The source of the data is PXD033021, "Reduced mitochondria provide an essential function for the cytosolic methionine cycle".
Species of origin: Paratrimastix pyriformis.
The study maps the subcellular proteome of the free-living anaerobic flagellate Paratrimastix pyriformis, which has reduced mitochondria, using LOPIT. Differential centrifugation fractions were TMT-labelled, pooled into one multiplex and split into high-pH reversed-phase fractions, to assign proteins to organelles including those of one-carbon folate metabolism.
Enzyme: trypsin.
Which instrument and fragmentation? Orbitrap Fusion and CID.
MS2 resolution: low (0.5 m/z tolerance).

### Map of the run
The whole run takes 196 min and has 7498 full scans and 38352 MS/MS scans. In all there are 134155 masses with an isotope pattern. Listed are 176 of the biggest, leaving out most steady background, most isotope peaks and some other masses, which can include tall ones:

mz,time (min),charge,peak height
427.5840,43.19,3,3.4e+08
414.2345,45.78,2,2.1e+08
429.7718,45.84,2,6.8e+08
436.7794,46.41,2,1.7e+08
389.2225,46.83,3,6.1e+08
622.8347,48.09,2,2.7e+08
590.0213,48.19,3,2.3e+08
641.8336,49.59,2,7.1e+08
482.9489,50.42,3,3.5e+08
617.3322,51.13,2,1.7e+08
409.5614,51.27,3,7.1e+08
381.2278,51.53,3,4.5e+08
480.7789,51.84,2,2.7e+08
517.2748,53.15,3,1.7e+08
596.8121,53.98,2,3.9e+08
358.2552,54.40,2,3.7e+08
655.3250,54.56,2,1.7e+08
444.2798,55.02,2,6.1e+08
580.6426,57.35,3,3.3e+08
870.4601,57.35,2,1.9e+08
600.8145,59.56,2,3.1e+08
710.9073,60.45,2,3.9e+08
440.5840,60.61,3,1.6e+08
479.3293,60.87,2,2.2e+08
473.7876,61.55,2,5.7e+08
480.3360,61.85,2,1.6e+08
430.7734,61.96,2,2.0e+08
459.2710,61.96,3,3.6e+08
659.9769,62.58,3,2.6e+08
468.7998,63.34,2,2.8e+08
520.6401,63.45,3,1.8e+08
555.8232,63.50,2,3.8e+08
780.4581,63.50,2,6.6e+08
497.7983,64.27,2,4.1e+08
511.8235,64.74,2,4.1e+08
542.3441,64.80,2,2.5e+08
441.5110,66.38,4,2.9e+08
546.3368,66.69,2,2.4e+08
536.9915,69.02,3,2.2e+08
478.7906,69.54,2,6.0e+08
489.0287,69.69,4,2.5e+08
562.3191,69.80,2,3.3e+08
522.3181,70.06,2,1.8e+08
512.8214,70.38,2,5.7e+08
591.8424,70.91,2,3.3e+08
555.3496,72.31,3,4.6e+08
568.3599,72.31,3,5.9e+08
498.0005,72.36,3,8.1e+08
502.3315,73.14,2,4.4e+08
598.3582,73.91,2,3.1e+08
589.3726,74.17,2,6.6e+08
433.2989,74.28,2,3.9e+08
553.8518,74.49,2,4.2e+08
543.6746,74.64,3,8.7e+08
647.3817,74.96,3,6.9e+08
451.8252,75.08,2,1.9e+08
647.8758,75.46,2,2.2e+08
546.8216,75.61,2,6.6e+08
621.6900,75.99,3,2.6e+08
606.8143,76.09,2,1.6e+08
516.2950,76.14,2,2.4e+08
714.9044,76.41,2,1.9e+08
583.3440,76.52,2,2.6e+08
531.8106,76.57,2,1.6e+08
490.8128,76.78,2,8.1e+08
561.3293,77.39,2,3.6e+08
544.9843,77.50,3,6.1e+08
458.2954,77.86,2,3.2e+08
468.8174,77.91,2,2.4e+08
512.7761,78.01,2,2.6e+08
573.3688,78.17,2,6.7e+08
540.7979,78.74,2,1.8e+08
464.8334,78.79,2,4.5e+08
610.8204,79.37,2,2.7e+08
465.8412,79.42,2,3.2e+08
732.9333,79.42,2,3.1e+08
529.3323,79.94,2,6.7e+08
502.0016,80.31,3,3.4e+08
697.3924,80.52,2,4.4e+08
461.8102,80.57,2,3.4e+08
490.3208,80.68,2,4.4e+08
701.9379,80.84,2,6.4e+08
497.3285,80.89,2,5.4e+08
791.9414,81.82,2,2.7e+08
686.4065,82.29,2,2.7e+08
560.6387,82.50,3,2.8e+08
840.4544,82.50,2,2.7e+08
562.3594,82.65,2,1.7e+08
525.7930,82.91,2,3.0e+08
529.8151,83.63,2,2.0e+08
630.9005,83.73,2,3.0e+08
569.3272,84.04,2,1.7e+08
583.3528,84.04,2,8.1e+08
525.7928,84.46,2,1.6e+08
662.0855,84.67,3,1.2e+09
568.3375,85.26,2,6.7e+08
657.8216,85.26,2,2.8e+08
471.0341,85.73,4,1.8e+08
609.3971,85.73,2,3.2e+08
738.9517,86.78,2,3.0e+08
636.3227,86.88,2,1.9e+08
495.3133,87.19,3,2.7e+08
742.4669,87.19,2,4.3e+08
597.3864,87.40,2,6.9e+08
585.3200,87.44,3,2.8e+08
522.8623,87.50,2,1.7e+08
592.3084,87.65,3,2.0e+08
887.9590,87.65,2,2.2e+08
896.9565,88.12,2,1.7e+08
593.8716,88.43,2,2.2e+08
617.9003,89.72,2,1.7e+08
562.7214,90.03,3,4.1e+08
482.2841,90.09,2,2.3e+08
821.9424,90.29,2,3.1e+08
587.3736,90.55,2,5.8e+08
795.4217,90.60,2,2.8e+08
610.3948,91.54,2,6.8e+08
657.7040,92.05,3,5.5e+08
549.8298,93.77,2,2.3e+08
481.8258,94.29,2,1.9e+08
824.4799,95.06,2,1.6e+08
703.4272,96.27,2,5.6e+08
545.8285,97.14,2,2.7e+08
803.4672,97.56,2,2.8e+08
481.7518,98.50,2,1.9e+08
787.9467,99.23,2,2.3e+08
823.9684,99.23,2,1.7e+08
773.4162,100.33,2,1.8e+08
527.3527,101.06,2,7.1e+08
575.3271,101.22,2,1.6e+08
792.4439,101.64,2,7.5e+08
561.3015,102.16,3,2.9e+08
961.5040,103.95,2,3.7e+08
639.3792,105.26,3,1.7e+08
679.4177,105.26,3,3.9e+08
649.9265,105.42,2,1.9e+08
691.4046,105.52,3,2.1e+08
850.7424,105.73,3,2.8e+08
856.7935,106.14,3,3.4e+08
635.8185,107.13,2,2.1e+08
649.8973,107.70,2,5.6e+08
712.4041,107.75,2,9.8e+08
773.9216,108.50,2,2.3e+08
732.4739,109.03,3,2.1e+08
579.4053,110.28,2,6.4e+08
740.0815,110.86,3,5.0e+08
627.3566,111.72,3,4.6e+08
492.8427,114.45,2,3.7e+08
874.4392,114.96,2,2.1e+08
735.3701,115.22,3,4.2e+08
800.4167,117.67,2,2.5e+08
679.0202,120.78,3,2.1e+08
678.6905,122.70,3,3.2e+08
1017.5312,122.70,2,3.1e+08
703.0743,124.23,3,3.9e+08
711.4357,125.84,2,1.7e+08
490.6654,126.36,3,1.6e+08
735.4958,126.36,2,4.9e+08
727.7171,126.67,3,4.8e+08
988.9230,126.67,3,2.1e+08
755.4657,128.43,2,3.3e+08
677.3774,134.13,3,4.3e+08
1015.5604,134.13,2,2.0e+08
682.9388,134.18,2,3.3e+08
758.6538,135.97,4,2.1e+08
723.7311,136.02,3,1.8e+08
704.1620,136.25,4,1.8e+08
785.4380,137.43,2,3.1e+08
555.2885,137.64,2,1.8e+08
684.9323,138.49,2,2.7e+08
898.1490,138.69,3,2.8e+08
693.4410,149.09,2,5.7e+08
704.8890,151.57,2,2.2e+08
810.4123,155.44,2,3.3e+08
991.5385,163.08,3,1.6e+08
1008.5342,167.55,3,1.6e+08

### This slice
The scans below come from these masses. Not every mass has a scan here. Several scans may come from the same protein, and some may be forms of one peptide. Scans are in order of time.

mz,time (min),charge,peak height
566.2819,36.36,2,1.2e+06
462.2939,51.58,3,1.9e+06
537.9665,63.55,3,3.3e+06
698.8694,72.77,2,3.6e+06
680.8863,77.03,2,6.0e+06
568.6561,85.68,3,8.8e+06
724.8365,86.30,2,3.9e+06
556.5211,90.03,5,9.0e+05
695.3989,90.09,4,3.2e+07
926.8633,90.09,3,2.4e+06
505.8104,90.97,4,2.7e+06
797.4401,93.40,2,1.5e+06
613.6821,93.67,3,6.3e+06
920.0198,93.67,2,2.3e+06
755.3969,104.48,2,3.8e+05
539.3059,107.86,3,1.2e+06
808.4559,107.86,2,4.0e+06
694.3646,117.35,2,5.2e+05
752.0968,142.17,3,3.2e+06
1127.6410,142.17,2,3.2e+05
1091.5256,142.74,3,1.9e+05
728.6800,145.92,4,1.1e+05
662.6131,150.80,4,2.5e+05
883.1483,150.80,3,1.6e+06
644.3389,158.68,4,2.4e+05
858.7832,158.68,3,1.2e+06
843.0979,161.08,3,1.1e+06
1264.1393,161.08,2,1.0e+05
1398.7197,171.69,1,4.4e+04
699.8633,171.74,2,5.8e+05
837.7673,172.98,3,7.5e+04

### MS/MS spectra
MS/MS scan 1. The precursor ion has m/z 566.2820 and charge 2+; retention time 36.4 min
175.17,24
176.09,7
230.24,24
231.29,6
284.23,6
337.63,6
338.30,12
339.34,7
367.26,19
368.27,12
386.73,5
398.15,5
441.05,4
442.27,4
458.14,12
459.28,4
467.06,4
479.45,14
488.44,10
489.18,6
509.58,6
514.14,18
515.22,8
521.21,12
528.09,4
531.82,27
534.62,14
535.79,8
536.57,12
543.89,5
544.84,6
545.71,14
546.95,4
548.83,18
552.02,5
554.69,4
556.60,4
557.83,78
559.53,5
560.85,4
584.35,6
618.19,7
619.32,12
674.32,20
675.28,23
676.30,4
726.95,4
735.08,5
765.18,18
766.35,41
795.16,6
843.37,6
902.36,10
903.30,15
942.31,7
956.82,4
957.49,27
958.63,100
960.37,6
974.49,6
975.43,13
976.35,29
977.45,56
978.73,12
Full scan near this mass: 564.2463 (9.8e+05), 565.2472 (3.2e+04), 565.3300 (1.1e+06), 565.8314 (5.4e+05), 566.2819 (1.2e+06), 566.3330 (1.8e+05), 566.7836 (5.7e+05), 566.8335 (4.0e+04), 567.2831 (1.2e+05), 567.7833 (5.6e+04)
Annotation: y1 = 175.17; b1 = 367.26; y4 = 458.14; y4 iso1 = 459.28; b6++ = 479.45; b2 = 514.14; b2 iso1 = 515.22; y5 = 618.19; b3 = 674.32; y6 = 765.18; b6 = 957.49
Best candidate: (tmt)-HFC(cam)PADR (80%)
Protein: NAD(+) synthase (glutamine-hydrolyzing) (PAPYR_5940, A0ABQ8UGK2), if the peptide is right

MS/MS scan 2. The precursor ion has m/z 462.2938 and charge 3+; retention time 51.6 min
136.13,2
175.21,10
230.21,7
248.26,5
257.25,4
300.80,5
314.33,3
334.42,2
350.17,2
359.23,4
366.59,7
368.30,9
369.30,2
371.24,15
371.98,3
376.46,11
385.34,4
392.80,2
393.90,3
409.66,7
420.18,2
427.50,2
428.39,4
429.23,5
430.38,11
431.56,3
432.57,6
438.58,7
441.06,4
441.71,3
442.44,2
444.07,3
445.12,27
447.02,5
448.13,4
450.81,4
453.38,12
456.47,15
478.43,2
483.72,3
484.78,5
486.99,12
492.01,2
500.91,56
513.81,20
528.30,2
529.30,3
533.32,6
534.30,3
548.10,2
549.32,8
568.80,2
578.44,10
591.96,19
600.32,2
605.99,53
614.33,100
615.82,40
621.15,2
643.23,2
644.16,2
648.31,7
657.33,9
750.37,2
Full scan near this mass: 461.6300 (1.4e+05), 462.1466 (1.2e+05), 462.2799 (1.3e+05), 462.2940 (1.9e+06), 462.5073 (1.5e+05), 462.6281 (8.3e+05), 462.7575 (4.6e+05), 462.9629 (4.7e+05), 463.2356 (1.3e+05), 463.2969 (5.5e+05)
Annotation: no ion series assigned
Best candidate: no peptide assigned

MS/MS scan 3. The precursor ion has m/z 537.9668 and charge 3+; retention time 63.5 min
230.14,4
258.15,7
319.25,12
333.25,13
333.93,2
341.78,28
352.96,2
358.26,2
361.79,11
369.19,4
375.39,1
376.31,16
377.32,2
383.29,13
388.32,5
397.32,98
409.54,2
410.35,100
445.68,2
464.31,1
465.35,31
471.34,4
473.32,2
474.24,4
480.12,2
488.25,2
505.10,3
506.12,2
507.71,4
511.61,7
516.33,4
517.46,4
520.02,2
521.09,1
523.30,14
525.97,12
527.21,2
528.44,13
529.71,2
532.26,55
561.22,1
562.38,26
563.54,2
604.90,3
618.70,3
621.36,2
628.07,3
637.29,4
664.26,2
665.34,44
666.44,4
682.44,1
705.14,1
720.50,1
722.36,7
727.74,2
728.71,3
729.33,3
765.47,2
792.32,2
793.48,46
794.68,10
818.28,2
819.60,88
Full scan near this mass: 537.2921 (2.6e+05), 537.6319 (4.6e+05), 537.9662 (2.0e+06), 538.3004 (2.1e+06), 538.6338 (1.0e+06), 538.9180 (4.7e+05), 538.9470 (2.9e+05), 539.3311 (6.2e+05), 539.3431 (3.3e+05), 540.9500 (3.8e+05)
Annotation: b4++ = 333.25; y3++ = 361.79; y1 = 376.31; y1 iso1 = 377.32; b5++ = 397.32; y4++ = 410.35; b2 = 471.34; y5++ = 474.24; b7++ = 525.97; b3 = 528.44; precursor-H2O+++ = 532.26; y2 = 562.38; y2 iso1 = 563.54; y8++ = 628.07; b4 = 665.34; b4 iso1 = 666.44; y3 = 722.36; b5 = 793.48; y4 = 819.60
Best candidate: (tmt)-QLGHQPC(cam)WK(tmt) (99%)
Protein: NAD(+) synthase (glutamine-hydrolyzing) (PAPYR_5940, A0ABQ8UGK2)

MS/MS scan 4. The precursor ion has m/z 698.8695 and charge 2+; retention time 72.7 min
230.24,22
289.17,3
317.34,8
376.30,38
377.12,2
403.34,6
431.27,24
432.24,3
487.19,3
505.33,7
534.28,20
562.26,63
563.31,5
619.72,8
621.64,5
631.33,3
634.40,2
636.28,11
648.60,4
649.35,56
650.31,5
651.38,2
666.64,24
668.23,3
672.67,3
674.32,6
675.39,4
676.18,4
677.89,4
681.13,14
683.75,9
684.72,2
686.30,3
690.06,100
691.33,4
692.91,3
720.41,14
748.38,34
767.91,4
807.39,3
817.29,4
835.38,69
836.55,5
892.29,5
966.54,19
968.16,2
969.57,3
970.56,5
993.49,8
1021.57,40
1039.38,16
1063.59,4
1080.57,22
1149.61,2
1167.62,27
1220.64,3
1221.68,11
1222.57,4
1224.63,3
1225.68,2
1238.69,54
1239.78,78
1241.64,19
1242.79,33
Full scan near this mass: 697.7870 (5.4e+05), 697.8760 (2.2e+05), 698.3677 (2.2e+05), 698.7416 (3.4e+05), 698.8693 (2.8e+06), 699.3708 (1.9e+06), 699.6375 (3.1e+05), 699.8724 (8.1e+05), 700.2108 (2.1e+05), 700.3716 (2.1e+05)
Annotation: a1 = 289.17; b1 = 317.34; y1 = 376.30; y1 iso1 = 377.12; a2 = 403.34; b2 = 431.27; b2 iso1 = 432.24; y2 = 505.33; a3 = 534.28; b3 or y3 = 562.26; y4-H2O = 631.33; y4 = 649.35; y4 iso1 = 650.31; precursor-H2O++ = 690.06; a4 = 720.41; b4 = 748.38; a5 = 807.39; y5 or b5 = 835.38; b6 = 892.29; y6 = 966.54; a7 = 993.49; b7 = 1021.57; y7-NH3 = 1063.59; y7 = 1080.57
Best candidate: (tmt)-SNMWSGEK(tmt) (99%)
Protein: E3 ubiquitin-protein ligase RGLG4 (PAPYR_10711, A0ABQ8U5C4)

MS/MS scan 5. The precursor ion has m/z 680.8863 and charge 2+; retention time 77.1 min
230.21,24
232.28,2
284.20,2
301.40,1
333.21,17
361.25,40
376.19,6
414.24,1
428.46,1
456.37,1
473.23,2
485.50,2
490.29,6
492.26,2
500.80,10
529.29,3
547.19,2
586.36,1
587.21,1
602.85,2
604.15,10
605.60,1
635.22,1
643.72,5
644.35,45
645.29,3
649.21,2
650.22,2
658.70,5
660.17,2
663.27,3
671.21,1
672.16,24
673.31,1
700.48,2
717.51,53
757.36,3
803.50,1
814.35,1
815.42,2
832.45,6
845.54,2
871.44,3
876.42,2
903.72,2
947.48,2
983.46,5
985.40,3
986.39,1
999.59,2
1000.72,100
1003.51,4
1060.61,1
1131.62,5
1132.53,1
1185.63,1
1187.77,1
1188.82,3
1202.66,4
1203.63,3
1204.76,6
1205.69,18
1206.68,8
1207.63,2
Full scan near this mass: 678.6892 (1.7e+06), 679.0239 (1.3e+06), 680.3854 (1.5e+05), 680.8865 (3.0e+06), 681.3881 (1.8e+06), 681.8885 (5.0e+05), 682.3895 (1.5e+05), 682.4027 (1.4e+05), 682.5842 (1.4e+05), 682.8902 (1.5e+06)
Annotation: a1 = 333.21; b1 = 361.25; y1 = 376.19; y2-NH3 = 473.23; y2 = 490.29; y7++ = 500.80; b3 = 529.29; y3 = 604.15; b4 = 644.35; b4 iso1 = 645.29; precursor-H2O++ = 672.16; y4 = 717.51; b5 = 757.36; y5 = 832.45; b6 = 871.44; y7-NH3 = 983.46; b7 = 985.40; b7 iso1 = 986.39; y7 = 1000.72
Best candidate: (tmt)-MPADLNNK(tmt) (99%)
Protein: NAD(+) synthase (glutamine-hydrolyzing) (PAPYR_5940, A0ABQ8UGK2)

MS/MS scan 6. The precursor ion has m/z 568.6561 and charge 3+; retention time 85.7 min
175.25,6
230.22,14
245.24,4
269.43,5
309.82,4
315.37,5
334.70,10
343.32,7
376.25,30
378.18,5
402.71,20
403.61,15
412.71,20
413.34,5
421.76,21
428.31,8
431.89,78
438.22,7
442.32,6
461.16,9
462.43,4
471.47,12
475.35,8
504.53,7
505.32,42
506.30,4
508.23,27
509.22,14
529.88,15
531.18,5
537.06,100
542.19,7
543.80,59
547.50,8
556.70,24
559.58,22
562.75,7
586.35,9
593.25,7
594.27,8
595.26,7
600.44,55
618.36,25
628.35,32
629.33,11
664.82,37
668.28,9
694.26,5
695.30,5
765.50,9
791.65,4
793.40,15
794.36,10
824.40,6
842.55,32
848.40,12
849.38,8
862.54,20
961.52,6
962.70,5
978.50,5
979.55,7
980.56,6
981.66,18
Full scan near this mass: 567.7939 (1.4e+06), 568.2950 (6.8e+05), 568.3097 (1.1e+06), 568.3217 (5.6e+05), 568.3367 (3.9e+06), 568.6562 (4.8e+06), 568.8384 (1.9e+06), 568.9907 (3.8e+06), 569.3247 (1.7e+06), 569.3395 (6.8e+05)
Annotation: y3++ = 309.82; b4++ = 334.70; y1 = 376.25; b5++ = 378.18; b6-H2O++ = 412.71; b6++ = 421.76; y5++ = 431.89; b2 = 438.22; b7-H2O++ = 461.16; y6++ = 475.35; y2 = 505.32; y2 iso1 = 506.30; b8++ = 543.80; b9++ = 600.44; y3 = 618.36; b10++ = 664.82; b4 = 668.28; y4 = 765.50; b6-H2O = 824.40; b6 = 842.55; y5 = 862.54
Best candidate: (tmt)-AHVMSSPFLEK(tmt) (99%)
Protein: Heat shock cognate protein 80 (PAPYR_10230, A0ABQ8UAM0)

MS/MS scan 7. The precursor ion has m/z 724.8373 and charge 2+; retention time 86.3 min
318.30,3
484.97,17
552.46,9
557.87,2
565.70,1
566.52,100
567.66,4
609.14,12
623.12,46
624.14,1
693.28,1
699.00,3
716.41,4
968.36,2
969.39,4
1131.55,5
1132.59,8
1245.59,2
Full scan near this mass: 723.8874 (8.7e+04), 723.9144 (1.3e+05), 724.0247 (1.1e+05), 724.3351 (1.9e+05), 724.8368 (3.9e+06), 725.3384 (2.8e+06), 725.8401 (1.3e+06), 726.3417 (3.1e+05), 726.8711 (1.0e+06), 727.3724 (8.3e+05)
Annotation: y2 = 318.30; b6++ = 484.97; b7++ = 566.52; y4 = 609.14; b8++ = 623.12; b4-H2O = 693.28; b7 = 1131.55
Best candidate: (tmt)-HNDDEQYIW (95%)
Protein: Heat shock cognate protein 80 (PAPYR_10230, A0ABQ8UAM0)

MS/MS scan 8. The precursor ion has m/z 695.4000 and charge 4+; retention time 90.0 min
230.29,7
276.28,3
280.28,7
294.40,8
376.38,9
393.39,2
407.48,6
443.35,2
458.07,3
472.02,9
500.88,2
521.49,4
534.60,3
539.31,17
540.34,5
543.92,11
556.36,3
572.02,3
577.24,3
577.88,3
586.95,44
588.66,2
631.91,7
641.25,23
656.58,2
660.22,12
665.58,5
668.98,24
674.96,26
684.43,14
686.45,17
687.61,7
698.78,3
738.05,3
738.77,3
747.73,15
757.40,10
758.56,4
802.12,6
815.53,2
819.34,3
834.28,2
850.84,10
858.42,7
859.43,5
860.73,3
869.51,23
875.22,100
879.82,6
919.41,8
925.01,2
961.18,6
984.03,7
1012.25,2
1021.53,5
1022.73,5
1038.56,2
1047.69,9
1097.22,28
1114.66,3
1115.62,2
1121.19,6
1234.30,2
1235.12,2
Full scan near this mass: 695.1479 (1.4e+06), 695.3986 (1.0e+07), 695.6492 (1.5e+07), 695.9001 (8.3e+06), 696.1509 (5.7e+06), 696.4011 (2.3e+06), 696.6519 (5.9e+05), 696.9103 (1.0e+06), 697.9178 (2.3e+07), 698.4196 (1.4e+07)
Annotation: b1++ = 294.40; y1 = 376.38; b4++ = 472.02; y2 = 539.31; y2 iso1 = 540.34; b8+++ = 543.92; b9+++ = 586.95; b10+++ = 641.25; b11+++ = 674.96; b2 = 684.43; y3 = 686.45; y3 iso1 = 687.61; b13+++ = 747.73; y4 = 757.40; y4 iso1 = 758.56; y5 = 858.42; y10++ = 869.51; y11++ = 919.41; b10++ = 961.18; y6 = 1021.53; a6 = 1114.66
Best candidate: (tmt)-K(tmt)PEEVTK(tmt)EEYTAFYK(tmt) (99%)
Protein: Heat shock cognate protein 80 (PAPYR_10230, A0ABQ8UAM0)

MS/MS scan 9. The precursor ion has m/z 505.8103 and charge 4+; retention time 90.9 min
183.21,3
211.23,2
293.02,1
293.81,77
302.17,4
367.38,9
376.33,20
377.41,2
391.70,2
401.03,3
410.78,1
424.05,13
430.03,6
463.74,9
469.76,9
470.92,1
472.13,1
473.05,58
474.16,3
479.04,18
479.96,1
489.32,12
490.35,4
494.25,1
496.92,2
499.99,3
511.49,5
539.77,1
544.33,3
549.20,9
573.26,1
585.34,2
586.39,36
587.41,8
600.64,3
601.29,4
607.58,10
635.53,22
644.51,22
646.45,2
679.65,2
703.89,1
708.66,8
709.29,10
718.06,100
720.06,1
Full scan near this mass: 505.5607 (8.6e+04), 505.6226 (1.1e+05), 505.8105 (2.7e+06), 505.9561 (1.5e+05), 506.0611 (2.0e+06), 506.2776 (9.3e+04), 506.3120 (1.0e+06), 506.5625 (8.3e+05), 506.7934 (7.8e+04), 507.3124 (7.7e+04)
Annotation: y3++ = 293.81; y4++ = 367.38; y1 = 376.33; y1 iso1 = 377.41; b8+++ or y10+++ = 479.04; y2 = 489.32; y2 iso1 = 490.35; b5++ = 544.33; b10+++ = 549.20; y3 = 586.39; b7-H2O++ = 635.53; b7++ = 644.51; b8++ = 718.06
Best candidate: (tmt)-K(tmt)HSEFISFPIK(tmt) (99%)
Protein: Heat shock cognate protein 80 (PAPYR_10230, A0ABQ8UAM0)

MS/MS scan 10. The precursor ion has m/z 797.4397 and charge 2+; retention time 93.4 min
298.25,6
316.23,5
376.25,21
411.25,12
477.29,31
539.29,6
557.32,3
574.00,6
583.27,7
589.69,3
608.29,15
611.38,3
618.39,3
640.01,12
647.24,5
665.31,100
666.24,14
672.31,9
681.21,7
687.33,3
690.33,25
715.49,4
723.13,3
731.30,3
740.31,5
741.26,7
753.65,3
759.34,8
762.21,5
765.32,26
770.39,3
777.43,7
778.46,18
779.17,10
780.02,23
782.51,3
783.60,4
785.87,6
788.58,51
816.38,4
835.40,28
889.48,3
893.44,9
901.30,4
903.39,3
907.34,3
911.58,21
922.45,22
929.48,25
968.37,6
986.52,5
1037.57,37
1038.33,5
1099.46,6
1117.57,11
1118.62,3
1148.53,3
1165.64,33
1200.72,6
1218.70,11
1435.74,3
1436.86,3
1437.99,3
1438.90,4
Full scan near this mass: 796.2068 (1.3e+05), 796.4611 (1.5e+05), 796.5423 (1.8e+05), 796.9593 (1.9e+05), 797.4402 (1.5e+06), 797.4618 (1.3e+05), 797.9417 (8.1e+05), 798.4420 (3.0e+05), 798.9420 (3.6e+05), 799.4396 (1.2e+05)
Annotation: b3-H2O = 298.25; b3 = 316.23; y1 = 376.25; b4-H2O = 411.25; y2 = 477.29; b5-H2O = 539.29; b5 = 557.32; y9++ = 583.27; y3 = 608.29; y10++ = 640.01; y4 = 665.31; y4 iso1 = 666.24; b6 = 672.31; y11++ = 690.33; b7-H2O = 741.26; b7 = 759.34; y5 = 778.46; precursor-H2O++ = 788.58; b8 = 816.38; y6 = 835.40; b9-H2O = 911.58; y7 = 922.45; b9 = 929.48; b10 = 986.52; y8 = 1037.57; b11-H2O = 1099.46; b11 = 1117.57; b11 iso1 = 1118.62; y9-NH3 = 1148.53; y9 = 1165.64; b12 = 1218.70
Best candidate: TLTIQDSGIGMTK(tmt) (99%)
Protein: Heat shock cognate protein 80 (PAPYR_10230, A0ABQ8UAM0)

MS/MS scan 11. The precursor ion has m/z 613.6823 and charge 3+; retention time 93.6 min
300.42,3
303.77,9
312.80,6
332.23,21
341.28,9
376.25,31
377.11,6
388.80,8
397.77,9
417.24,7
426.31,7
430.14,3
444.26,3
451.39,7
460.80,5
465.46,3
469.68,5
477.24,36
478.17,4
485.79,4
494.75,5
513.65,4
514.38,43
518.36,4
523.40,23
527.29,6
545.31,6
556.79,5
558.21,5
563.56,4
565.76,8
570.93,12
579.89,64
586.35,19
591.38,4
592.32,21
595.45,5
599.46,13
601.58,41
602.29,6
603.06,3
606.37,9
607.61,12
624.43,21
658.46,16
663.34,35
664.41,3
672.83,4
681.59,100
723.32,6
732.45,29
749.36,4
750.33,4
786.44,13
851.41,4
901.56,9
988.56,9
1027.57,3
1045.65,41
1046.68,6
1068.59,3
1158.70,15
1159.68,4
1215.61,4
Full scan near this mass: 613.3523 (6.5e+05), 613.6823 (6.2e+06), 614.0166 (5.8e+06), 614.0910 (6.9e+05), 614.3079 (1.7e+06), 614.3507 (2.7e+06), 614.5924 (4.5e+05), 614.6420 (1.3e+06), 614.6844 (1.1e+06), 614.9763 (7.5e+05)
Annotation: y3++ = 312.80; y4++ = 341.28; y1 = 376.25; y1 iso1 = 377.11; y5++ = 397.77; b2 = 444.26; b6++ = 451.39; y7-H2O++ = 460.80; y2 = 477.24; y2 iso1 = 478.17; b7-H2O++ = 485.79; b8-H2O++ = 514.38; b8++ = 523.40; b3 = 545.31; b9-H2O++ = 570.93; b9++ = 579.89; y9++ = 591.38; b10-H2O++ = 599.46; y3-H2O = 606.37; y3 = 624.43; b4 = 658.46; b11-H2O++ = 672.83; y4 or b11++ = 681.59; b12++ = 732.45; b5 = 786.44; y6 = 851.41; b6 = 901.56; b7 = 988.56; b8-H2O = 1027.57; b8 = 1045.65; b8 iso1 = 1046.68; b9 = 1158.70; b9 iso1 = 1159.68; b10 = 1215.61
Best candidate: (tmt)-TLTIQDSGIGM(ox)TK(tmt) (99%)
Protein: Heat shock cognate protein 80 (PAPYR_10230, A0ABQ8UAM0)

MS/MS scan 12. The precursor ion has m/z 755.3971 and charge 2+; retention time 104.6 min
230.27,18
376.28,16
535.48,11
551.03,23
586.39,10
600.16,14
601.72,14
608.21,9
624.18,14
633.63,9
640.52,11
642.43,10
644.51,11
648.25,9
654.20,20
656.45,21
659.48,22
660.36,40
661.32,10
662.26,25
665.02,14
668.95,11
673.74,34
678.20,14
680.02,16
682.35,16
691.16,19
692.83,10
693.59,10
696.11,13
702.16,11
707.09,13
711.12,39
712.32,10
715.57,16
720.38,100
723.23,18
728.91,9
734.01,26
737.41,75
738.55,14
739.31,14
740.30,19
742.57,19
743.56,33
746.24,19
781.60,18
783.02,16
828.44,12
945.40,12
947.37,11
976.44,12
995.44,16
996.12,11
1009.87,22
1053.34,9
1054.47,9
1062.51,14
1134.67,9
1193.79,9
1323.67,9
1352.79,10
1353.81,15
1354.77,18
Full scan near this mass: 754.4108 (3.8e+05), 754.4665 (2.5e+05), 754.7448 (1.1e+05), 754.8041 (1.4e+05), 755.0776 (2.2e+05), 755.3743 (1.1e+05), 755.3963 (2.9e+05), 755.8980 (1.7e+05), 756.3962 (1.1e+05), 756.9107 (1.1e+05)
Annotation: y1 = 376.28; b4 = 682.35; precursor-H2O++ = 746.24; y5 = 828.44; b6 = 976.44; y7 = 1062.51; b8 = 1134.67; y8 = 1193.79
Best candidate: (tmt)-SMFSYMASK(tmt) (80%)
Protein: Heat shock cognate protein 80 (PAPYR_10230, A0ABQ8UAM0), if the peptide is right

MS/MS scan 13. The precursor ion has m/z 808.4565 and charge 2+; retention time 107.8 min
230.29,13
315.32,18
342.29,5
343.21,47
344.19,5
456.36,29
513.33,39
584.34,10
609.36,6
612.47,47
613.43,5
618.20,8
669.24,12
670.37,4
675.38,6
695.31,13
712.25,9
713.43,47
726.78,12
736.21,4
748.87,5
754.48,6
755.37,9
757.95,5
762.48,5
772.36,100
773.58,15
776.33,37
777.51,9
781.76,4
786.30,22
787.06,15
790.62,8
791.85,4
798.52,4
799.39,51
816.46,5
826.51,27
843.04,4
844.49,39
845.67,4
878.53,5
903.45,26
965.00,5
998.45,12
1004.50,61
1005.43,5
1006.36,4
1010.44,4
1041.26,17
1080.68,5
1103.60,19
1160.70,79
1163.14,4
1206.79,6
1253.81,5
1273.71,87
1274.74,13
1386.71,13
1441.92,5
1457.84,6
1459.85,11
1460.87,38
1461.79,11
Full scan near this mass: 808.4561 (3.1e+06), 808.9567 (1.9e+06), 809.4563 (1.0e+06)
Annotation: a1 = 315.32; b1 = 343.21; b2 = 456.36; b3 = 513.33; a4 = 584.34; b4 = 612.47; b4 iso1 = 613.43; y6 = 618.20; y7 = 675.38; b5 = 713.43; y8-H2O = 754.48; y8-NH3 = 755.37; y8 = 772.36; precursor-H2O++ = 799.39; a6 = 816.46; b6-H2O = 826.51; b6 = 844.49; b6 iso1 = 845.67; y9 = 903.45; y10 = 1004.50; y10 iso1 = 1005.43; y11 = 1103.60; y12 = 1160.70; b11 = 1253.81; y13 = 1273.71; y13 iso1 = 1274.74; b13 = 1441.92
Best candidate: (tmt)-ILGVTMPGPGTTSR (99%)
Protein: NAD(+) synthase (glutamine-hydrolyzing) (PAPYR_5940, A0ABQ8UGK2)

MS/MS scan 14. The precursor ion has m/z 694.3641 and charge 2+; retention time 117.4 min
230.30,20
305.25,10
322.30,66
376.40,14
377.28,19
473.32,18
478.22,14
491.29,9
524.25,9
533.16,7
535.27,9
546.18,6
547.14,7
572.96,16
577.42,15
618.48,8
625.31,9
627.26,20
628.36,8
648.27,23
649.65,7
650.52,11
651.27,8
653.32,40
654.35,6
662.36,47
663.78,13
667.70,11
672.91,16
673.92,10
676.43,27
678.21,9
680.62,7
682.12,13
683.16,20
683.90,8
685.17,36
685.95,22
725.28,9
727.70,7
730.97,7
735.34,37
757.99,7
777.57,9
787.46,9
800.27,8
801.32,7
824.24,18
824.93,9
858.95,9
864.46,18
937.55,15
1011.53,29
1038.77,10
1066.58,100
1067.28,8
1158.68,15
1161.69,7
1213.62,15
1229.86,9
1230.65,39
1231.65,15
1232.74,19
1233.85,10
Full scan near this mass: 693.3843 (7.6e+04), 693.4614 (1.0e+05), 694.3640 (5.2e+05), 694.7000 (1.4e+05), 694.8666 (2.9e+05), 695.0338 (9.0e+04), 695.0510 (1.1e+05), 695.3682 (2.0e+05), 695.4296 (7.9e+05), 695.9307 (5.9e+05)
Annotation: y2-NH3 = 305.25; y2 = 322.30; b1 = 377.28; b2 = 524.25; a3 = 625.31; b3 = 653.32; b3 iso1 = 654.35; precursor-H2O++ = 685.17; y6 = 735.34; y7 = 864.46; b6 = 937.55; y8 = 1011.53; b7 = 1066.58; b8 = 1213.62
Best candidate: (tmt)-FFEGNLEFR (99%)
Protein: Heat shock cognate protein 80 (PAPYR_10230, A0ABQ8UAM0)

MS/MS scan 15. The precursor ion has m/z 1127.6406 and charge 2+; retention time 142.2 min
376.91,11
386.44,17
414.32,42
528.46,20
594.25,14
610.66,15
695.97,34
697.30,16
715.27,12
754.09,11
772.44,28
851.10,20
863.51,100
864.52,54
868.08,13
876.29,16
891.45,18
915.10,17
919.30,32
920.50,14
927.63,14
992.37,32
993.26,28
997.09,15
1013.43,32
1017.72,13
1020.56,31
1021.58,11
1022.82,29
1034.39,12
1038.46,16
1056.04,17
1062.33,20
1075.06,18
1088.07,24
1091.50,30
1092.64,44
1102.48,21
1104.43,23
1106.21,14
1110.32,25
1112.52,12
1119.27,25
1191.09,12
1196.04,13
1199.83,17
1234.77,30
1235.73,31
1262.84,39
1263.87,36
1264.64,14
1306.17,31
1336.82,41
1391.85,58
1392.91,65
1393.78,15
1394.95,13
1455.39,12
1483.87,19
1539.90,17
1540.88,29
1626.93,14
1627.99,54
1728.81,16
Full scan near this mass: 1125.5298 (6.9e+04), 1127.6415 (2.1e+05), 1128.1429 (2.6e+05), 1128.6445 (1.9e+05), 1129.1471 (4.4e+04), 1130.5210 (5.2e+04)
Annotation: a2 = 386.44; b2 = 414.32; y3 = 594.25; b5-H2O = 697.30; b5 = 715.27; b6 = 772.44; y6 = 863.51; y6 iso1 = 864.52; a7 = 891.45; b7 = 919.30; y7 = 992.37; b8 = 1020.56; b8 iso1 = 1021.58; y9 = 1234.77; b10 = 1262.84; b10 iso1 = 1263.87; b11 = 1391.85; y12 = 1539.90; y13 = 1626.93
Best candidate: (tmt)-ALLTSGFTLEEPATFAK(tmt) (99%)
Protein: Heat shock cognate protein 80 (PAPYR_10230, A0ABQ8UAM0)

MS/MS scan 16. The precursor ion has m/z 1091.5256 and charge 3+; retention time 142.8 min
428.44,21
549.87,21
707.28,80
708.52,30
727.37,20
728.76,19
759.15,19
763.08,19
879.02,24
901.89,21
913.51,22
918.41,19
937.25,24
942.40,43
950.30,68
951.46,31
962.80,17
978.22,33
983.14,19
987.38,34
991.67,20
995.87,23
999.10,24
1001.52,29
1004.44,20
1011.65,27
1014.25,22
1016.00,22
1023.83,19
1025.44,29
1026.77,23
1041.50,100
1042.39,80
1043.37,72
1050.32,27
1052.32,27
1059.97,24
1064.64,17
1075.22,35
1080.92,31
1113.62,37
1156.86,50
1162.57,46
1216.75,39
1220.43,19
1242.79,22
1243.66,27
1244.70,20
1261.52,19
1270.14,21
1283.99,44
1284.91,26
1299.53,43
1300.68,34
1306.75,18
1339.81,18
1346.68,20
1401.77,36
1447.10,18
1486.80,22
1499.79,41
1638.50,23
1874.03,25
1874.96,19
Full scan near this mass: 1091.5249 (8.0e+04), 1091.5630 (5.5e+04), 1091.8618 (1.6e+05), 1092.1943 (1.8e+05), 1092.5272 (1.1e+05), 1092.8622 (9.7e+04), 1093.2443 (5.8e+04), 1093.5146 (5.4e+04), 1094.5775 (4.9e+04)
Annotation: b2 = 428.44; y6 = 707.28; b15++ = 937.25; b7 = 942.40; y8 = 950.30; y8 iso1 = 951.46; b16++ = 987.38; b8 = 1041.50; b8 iso1 = 1042.39; b18++ = 1080.92; y9 = 1113.62; b19++ = 1162.57; b10 = 1243.66; b10 iso1 = 1244.70; b21++ = 1283.99; y11 = 1299.53; y11 iso1 = 1300.68; y13 = 1499.79
Best candidate: (tmt)-VVVSNTLVDSPC(cam)C(cam)LVTGEYGWSANMER (90%)
Protein: Heat shock cognate protein 80 (PAPYR_10230, A0ABQ8UAM0)

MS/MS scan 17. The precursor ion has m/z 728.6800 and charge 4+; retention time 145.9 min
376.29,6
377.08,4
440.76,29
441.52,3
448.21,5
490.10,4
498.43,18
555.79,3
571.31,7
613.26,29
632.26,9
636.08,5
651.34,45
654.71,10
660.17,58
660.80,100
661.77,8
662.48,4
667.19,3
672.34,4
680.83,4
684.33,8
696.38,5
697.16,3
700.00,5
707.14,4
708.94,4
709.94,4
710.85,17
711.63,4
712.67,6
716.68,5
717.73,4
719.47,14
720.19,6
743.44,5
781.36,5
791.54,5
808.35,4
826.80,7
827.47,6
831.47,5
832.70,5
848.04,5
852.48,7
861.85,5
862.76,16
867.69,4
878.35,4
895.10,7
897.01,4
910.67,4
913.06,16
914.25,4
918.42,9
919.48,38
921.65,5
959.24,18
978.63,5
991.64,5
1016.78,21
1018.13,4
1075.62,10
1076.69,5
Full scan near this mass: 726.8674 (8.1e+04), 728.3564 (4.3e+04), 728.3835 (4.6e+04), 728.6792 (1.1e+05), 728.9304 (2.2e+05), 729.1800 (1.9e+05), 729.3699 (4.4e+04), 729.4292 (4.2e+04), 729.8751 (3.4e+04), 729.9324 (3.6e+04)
Annotation: y1 = 376.29; y3++ = 440.76; y4++ = 498.43; b3 = 571.31; y10+++ = 613.26; y11+++ = 651.34; b4 = 684.33; b5 = 831.47; y9++ = 862.76; y10++ = 919.48; b13++ = 959.24; b14++ = 1016.78; b7 = 1075.62; b7 iso1 = 1076.69
Best candidate: (tmt)-VIELFEDIAANK(tmt)DDFK(tmt)K(tmt) (99%)
Protein: Heat shock cognate protein 80 (PAPYR_10230, A0ABQ8UAM0)

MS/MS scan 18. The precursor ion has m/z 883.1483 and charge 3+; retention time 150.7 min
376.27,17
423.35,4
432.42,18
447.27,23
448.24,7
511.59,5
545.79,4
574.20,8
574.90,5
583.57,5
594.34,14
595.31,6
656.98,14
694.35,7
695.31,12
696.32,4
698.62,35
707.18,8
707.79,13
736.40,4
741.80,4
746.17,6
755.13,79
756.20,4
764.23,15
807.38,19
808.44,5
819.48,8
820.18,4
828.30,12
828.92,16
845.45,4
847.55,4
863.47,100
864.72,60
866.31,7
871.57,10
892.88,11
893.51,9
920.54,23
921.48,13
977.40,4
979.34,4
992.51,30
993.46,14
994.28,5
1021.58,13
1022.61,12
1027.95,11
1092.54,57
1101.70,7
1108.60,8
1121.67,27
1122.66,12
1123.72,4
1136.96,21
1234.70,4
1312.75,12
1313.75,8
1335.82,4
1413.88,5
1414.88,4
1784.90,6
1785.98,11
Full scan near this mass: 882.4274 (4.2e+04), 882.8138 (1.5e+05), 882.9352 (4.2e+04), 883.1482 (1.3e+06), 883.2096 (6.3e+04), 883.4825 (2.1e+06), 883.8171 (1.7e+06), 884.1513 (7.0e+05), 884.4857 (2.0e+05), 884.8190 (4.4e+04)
Against scan 15, the neutral mass is about 393.16 Da heavier. The peaks in common include scan 15's y3, y6, y7 and y9. Shifted by that mass: that scan's b2 to 807.38 (b5 here), b5 to 1108.60 (b8 here), b7 to 1312.75 (b10 here), b8 to 1413.88 (b11 here), b11 to 1784.90 (b14 here).
Annotation: y1 = 376.27; y6++ = 432.42; y2 = 447.27; y2 iso1 = 448.24; y3 = 594.34; b10++ = 656.98; b4 = 694.35; y4 = 695.31; y4 iso1 = 696.32; b11-H2O++ = 698.62; b11++ = 707.79; y11++ = 741.80; b12-H2O++ = 755.13; b12++ = 764.23; b5 = 807.38; b5 iso1 = 808.44; b13-H2O++ = 819.48; b13++ = 828.92; y6-H2O = 845.45; y6 = 863.47; y14++ = 864.72; b14++ = 892.88; b6 = 920.54; b6 iso1 = 921.48; y7 = 992.51; y7 iso1 = 993.46; b7 = 1021.58; b17++ = 1027.95; b18-H2O++ = 1092.54; b8 = 1108.60; y8 = 1121.67; y8 iso1 = 1122.66; b19++ = 1136.96; y9 = 1234.70; b10 = 1312.75; b10 iso1 = 1313.75; y10 = 1335.82; b11 = 1413.88; b11 iso1 = 1414.88; b14 = 1784.90
Best candidate: (tmt)-YETALLTSGFTLEEPATFAK(tmt) (99%)
Protein: Heat shock cognate protein 80 (PAPYR_10230, A0ABQ8UAM0)

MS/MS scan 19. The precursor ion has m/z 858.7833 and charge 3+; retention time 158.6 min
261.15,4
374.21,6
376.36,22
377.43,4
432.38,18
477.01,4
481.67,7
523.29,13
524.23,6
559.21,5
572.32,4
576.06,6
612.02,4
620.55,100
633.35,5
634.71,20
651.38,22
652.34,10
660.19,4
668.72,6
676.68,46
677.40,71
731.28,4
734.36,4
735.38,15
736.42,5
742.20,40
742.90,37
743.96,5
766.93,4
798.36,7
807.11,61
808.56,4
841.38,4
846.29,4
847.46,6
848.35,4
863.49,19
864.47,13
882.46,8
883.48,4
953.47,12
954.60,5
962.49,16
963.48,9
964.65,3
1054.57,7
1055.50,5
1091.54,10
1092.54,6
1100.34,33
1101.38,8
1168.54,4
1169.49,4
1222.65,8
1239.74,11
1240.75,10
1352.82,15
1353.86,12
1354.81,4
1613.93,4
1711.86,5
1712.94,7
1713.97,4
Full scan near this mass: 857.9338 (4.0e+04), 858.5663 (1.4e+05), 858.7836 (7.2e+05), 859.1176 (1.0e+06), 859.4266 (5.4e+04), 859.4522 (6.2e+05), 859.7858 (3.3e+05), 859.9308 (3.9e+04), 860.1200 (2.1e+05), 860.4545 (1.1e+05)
Annotation: y1 = 376.36; y1 iso1 = 377.43; y5++ = 432.38; y6++ = 481.67; y2 = 523.29; y2 iso1 = 524.23; b3 = 572.32; b9++ = 620.55; y3-H2O = 633.35; y3 = 651.38; y3 iso1 = 652.34; b10++ = 676.68; b4 = 735.38; b4 iso1 = 736.42; b11++ = 742.20; b12++ = 807.11; y5 = 863.49; b5 = 882.46; b5 iso1 = 883.48; b6 = 953.47; b6 iso1 = 954.60; y6 = 962.49; y6 iso1 = 963.48; b7 = 1054.57; b7 iso1 = 1055.50; y7 = 1091.54; y7 iso1 = 1092.54; b17++ = 1100.34; b8 = 1168.54; y8 = 1222.65; b9 = 1239.74; b9 iso1 = 1240.75; b10 = 1352.82; b10 iso1 = 1353.86; b13 = 1711.86; b13 iso1 = 1712.94
Best candidate: (tmt)-NDLYFATNALMEVPDQFK(tmt) (99%)
Protein: E3 ubiquitin-protein ligase RGLG4 (PAPYR_10711, A0ABQ8U5C4)

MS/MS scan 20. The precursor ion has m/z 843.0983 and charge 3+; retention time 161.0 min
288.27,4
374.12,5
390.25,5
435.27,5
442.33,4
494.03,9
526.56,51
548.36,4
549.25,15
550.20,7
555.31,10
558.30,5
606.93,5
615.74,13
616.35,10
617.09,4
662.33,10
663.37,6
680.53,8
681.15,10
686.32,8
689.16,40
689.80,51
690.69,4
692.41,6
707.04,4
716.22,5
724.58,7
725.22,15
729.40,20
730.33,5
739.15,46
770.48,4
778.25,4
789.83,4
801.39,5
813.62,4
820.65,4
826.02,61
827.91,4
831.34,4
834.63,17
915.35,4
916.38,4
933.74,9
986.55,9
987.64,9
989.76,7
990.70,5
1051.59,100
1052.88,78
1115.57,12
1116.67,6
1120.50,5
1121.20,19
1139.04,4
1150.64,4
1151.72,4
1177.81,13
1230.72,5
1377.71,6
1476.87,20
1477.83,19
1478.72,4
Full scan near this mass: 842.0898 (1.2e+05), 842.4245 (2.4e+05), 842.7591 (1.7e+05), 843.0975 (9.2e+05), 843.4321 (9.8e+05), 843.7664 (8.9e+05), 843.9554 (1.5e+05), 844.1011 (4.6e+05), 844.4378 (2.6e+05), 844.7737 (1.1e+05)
Annotation: y2 = 288.27; y3 = 435.27; b2 = 442.33; b7++ = 494.03; y8++ = 526.56; y4 = 549.25; y4 iso1 = 550.20; b3 = 555.31; b9-H2O++ = 606.93; b9++ = 615.74; y5 = 662.33; b10-H2O++ = 680.53; b4 = 686.32; b10++ = 689.80; y11++ = 707.04; b11++ = 739.15; b5 = 801.39; b6 = 915.35; b14++ = 933.74; b7 = 986.55; y8 = 1051.59; b8 = 1115.57; b8 iso1 = 1116.67; b17++ = 1120.50; y9 = 1150.64; b9 = 1230.72; b10 = 1377.71; b11 = 1476.87; b11 iso1 = 1477.83
Best candidate: (tmt)-VLIMDNAEDM(ox)VPEYLNFIR (99%)
Protein: Heat shock cognate protein 80 (PAPYR_10230, A0ABQ8UAM0)

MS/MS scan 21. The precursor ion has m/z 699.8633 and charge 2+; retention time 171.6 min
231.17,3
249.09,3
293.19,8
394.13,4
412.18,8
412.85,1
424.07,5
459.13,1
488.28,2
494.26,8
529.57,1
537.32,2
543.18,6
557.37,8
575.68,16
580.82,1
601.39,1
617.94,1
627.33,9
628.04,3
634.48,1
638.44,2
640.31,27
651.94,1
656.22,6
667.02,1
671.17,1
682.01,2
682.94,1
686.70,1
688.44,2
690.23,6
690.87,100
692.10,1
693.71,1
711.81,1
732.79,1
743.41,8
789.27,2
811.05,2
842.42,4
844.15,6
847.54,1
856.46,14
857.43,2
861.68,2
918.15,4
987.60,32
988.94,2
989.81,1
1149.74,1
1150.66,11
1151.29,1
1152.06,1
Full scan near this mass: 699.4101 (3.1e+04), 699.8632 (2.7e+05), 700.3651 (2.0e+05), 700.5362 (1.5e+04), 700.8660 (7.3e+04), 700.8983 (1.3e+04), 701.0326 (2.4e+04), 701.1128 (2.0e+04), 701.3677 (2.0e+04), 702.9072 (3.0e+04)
Annotation: y2-H2O = 231.17; y2 = 249.09; y3-H2O = 394.13; y3 = 412.18; y4 = 543.18; b3 = 557.37; y5 = 656.22; precursor-H2O++ = 690.87; b4 = 743.41; y6 = 842.42; b5 = 856.46; b5 iso1 = 857.43; b6 = 987.60; b7 = 1150.66
Best candidate: (tmt)-DLVWLMYET (99%)
Protein: Heat shock cognate protein 80 (PAPYR_10230, A0ABQ8UAM0)

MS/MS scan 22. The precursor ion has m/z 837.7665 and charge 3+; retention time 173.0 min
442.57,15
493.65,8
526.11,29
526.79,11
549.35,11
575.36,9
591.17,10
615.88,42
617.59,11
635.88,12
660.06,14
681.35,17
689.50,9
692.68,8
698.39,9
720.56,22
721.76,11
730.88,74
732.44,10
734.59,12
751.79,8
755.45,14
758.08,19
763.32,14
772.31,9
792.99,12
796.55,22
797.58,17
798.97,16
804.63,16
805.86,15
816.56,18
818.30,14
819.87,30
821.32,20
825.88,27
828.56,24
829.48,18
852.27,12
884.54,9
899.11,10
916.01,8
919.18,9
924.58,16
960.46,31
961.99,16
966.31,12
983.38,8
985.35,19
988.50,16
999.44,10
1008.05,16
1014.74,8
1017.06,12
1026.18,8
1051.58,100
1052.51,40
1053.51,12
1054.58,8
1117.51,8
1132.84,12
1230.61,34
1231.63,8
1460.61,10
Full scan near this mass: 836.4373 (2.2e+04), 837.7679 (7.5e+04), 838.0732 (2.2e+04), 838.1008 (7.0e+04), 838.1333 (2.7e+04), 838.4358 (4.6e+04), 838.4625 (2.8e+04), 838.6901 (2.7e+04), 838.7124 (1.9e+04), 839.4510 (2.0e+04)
Against scan 20, the neutral mass is about 16.00 Da lighter. The peaks in common include scan 20's b9, b9++, y4 and y8. Shifted by that mass, divided by the ion's charge: scan 20's b10++ to 681.35, b11 to 1460.61, b11++ to 730.88.
Annotation: y4 = 549.35; b9++ = 615.88; b10++ = 681.35; b11++ = 730.88; y12++ = 763.32; y13++ = 798.97; y8 = 1051.58; y8 iso1 = 1052.51; b9 = 1230.61; b9 iso1 = 1231.63; b11 = 1460.61
Best candidate: (tmt)-VLIMDNAEDMVPEYLNFIR (99%)
Protein: Heat shock cognate protein 80 (PAPYR_10230, A0ABQ8UAM0)

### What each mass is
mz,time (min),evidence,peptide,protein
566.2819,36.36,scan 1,(tmt)-HFC(cam)PADR (uncertain),"NAD(+) synthase (glutamine-hydrolyzing) (A0ABQ8UGK2), if the peptide is right"
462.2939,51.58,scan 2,no label,-
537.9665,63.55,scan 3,(tmt)-QLGHQPC(cam)WK(tmt),NAD(+) synthase (glutamine-hydrolyzing) (A0ABQ8UGK2)
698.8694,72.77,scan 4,(tmt)-SNMWSGEK(tmt),E3 ubiquitin-protein ligase RGLG4 (A0ABQ8U5C4)
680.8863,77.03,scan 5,(tmt)-MPADLNNK(tmt),NAD(+) synthase (glutamine-hydrolyzing) (A0ABQ8UGK2)
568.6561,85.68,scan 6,(tmt)-AHVMSSPFLEK(tmt),Heat shock cognate protein 80 (A0ABQ8UAM0)
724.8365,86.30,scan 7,(tmt)-HNDDEQYIW,Heat shock cognate protein 80 (A0ABQ8UAM0)
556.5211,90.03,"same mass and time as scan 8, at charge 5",(tmt)-K(tmt)PEEVTK(tmt)EEYTAFYK(tmt),Heat shock cognate protein 80 (A0ABQ8UAM0)
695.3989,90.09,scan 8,(tmt)-K(tmt)PEEVTK(tmt)EEYTAFYK(tmt),Heat shock cognate protein 80 (A0ABQ8UAM0)
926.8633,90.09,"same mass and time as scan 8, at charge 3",(tmt)-K(tmt)PEEVTK(tmt)EEYTAFYK(tmt),Heat shock cognate protein 80 (A0ABQ8UAM0)
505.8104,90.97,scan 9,(tmt)-K(tmt)HSEFISFPIK(tmt),Heat shock cognate protein 80 (A0ABQ8UAM0)
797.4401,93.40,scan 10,TLTIQDSGIGMTK(tmt),Heat shock cognate protein 80 (A0ABQ8UAM0)
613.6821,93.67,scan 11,(tmt)-TLTIQDSGIGM(ox)TK(tmt),Heat shock cognate protein 80 (A0ABQ8UAM0)
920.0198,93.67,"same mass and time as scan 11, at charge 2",(tmt)-TLTIQDSGIGM(ox)TK(tmt),Heat shock cognate protein 80 (A0ABQ8UAM0)
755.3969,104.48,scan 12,(tmt)-SMFSYMASK(tmt) (uncertain),"Heat shock cognate protein 80 (A0ABQ8UAM0), if the peptide is right"
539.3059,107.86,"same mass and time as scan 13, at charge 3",(tmt)-ILGVTMPGPGTTSR,NAD(+) synthase (glutamine-hydrolyzing) (A0ABQ8UGK2)
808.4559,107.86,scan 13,(tmt)-ILGVTMPGPGTTSR,NAD(+) synthase (glutamine-hydrolyzing) (A0ABQ8UGK2)
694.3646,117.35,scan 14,(tmt)-FFEGNLEFR,Heat shock cognate protein 80 (A0ABQ8UAM0)
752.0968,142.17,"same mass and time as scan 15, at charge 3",(tmt)-ALLTSGFTLEEPATFAK(tmt),Heat shock cognate protein 80 (A0ABQ8UAM0)
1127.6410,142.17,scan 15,(tmt)-ALLTSGFTLEEPATFAK(tmt),Heat shock cognate protein 80 (A0ABQ8UAM0)
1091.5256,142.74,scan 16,(tmt)-VVVSNTLVDSPC(cam)C(cam)LVTGEYGWSANMER,Heat shock cognate protein 80 (A0ABQ8UAM0)
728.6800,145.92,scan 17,(tmt)-VIELFEDIAANK(tmt)DDFK(tmt)K(tmt),Heat shock cognate protein 80 (A0ABQ8UAM0)
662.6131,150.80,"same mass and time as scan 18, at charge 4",(tmt)-YETALLTSGFTLEEPATFAK(tmt),Heat shock cognate protein 80 (A0ABQ8UAM0)
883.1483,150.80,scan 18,(tmt)-YETALLTSGFTLEEPATFAK(tmt),Heat shock cognate protein 80 (A0ABQ8UAM0)
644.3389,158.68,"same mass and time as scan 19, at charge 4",(tmt)-NDLYFATNALMEVPDQFK(tmt),E3 ubiquitin-protein ligase RGLG4 (A0ABQ8U5C4)
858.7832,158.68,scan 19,(tmt)-NDLYFATNALMEVPDQFK(tmt),E3 ubiquitin-protein ligase RGLG4 (A0ABQ8U5C4)
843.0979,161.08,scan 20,(tmt)-VLIMDNAEDM(ox)VPEYLNFIR,Heat shock cognate protein 80 (A0ABQ8UAM0)
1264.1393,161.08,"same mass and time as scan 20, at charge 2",(tmt)-VLIMDNAEDM(ox)VPEYLNFIR,Heat shock cognate protein 80 (A0ABQ8UAM0)
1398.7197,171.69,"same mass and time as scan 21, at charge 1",(tmt)-DLVWLMYET,Heat shock cognate protein 80 (A0ABQ8UAM0)
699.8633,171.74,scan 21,(tmt)-DLVWLMYET,Heat shock cognate protein 80 (A0ABQ8UAM0)
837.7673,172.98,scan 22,(tmt)-VLIMDNAEDMVPEYLNFIR,Heat shock cognate protein 80 (A0ABQ8UAM0)

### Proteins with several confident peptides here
- Scans 3, 5 and 13: 3 peptides of NAD(+) synthase (glutamine-hydrolyzing) (PAPYR_5940, A0ABQ8UGK2). These scans cover residues 425-438, 476-484 and 747-754 of its 805 residues. Scan 1 may belong here too.
- Scans 4 and 19: 2 peptides of E3 ubiquitin-protein ligase RGLG4 (PAPYR_10711, A0ABQ8U5C4). These scans cover residues 52-59 and 238-255 of its 311 residues.
- Scans 6, 7, 8, 9, 10, 11, 14, 15, 16, 17, 18, 20, 21 and 22: 12 peptides of Heat shock cognate protein 80 (PAPYR_10230, A0ABQ8UAM0). These scans cover residues 78-90, 144-152, 200-210, 277-291, 307-315, 345-363, 397-413, 477-487, 563-589 and 638-663 of its 721 residues. Scan 12 may belong here too.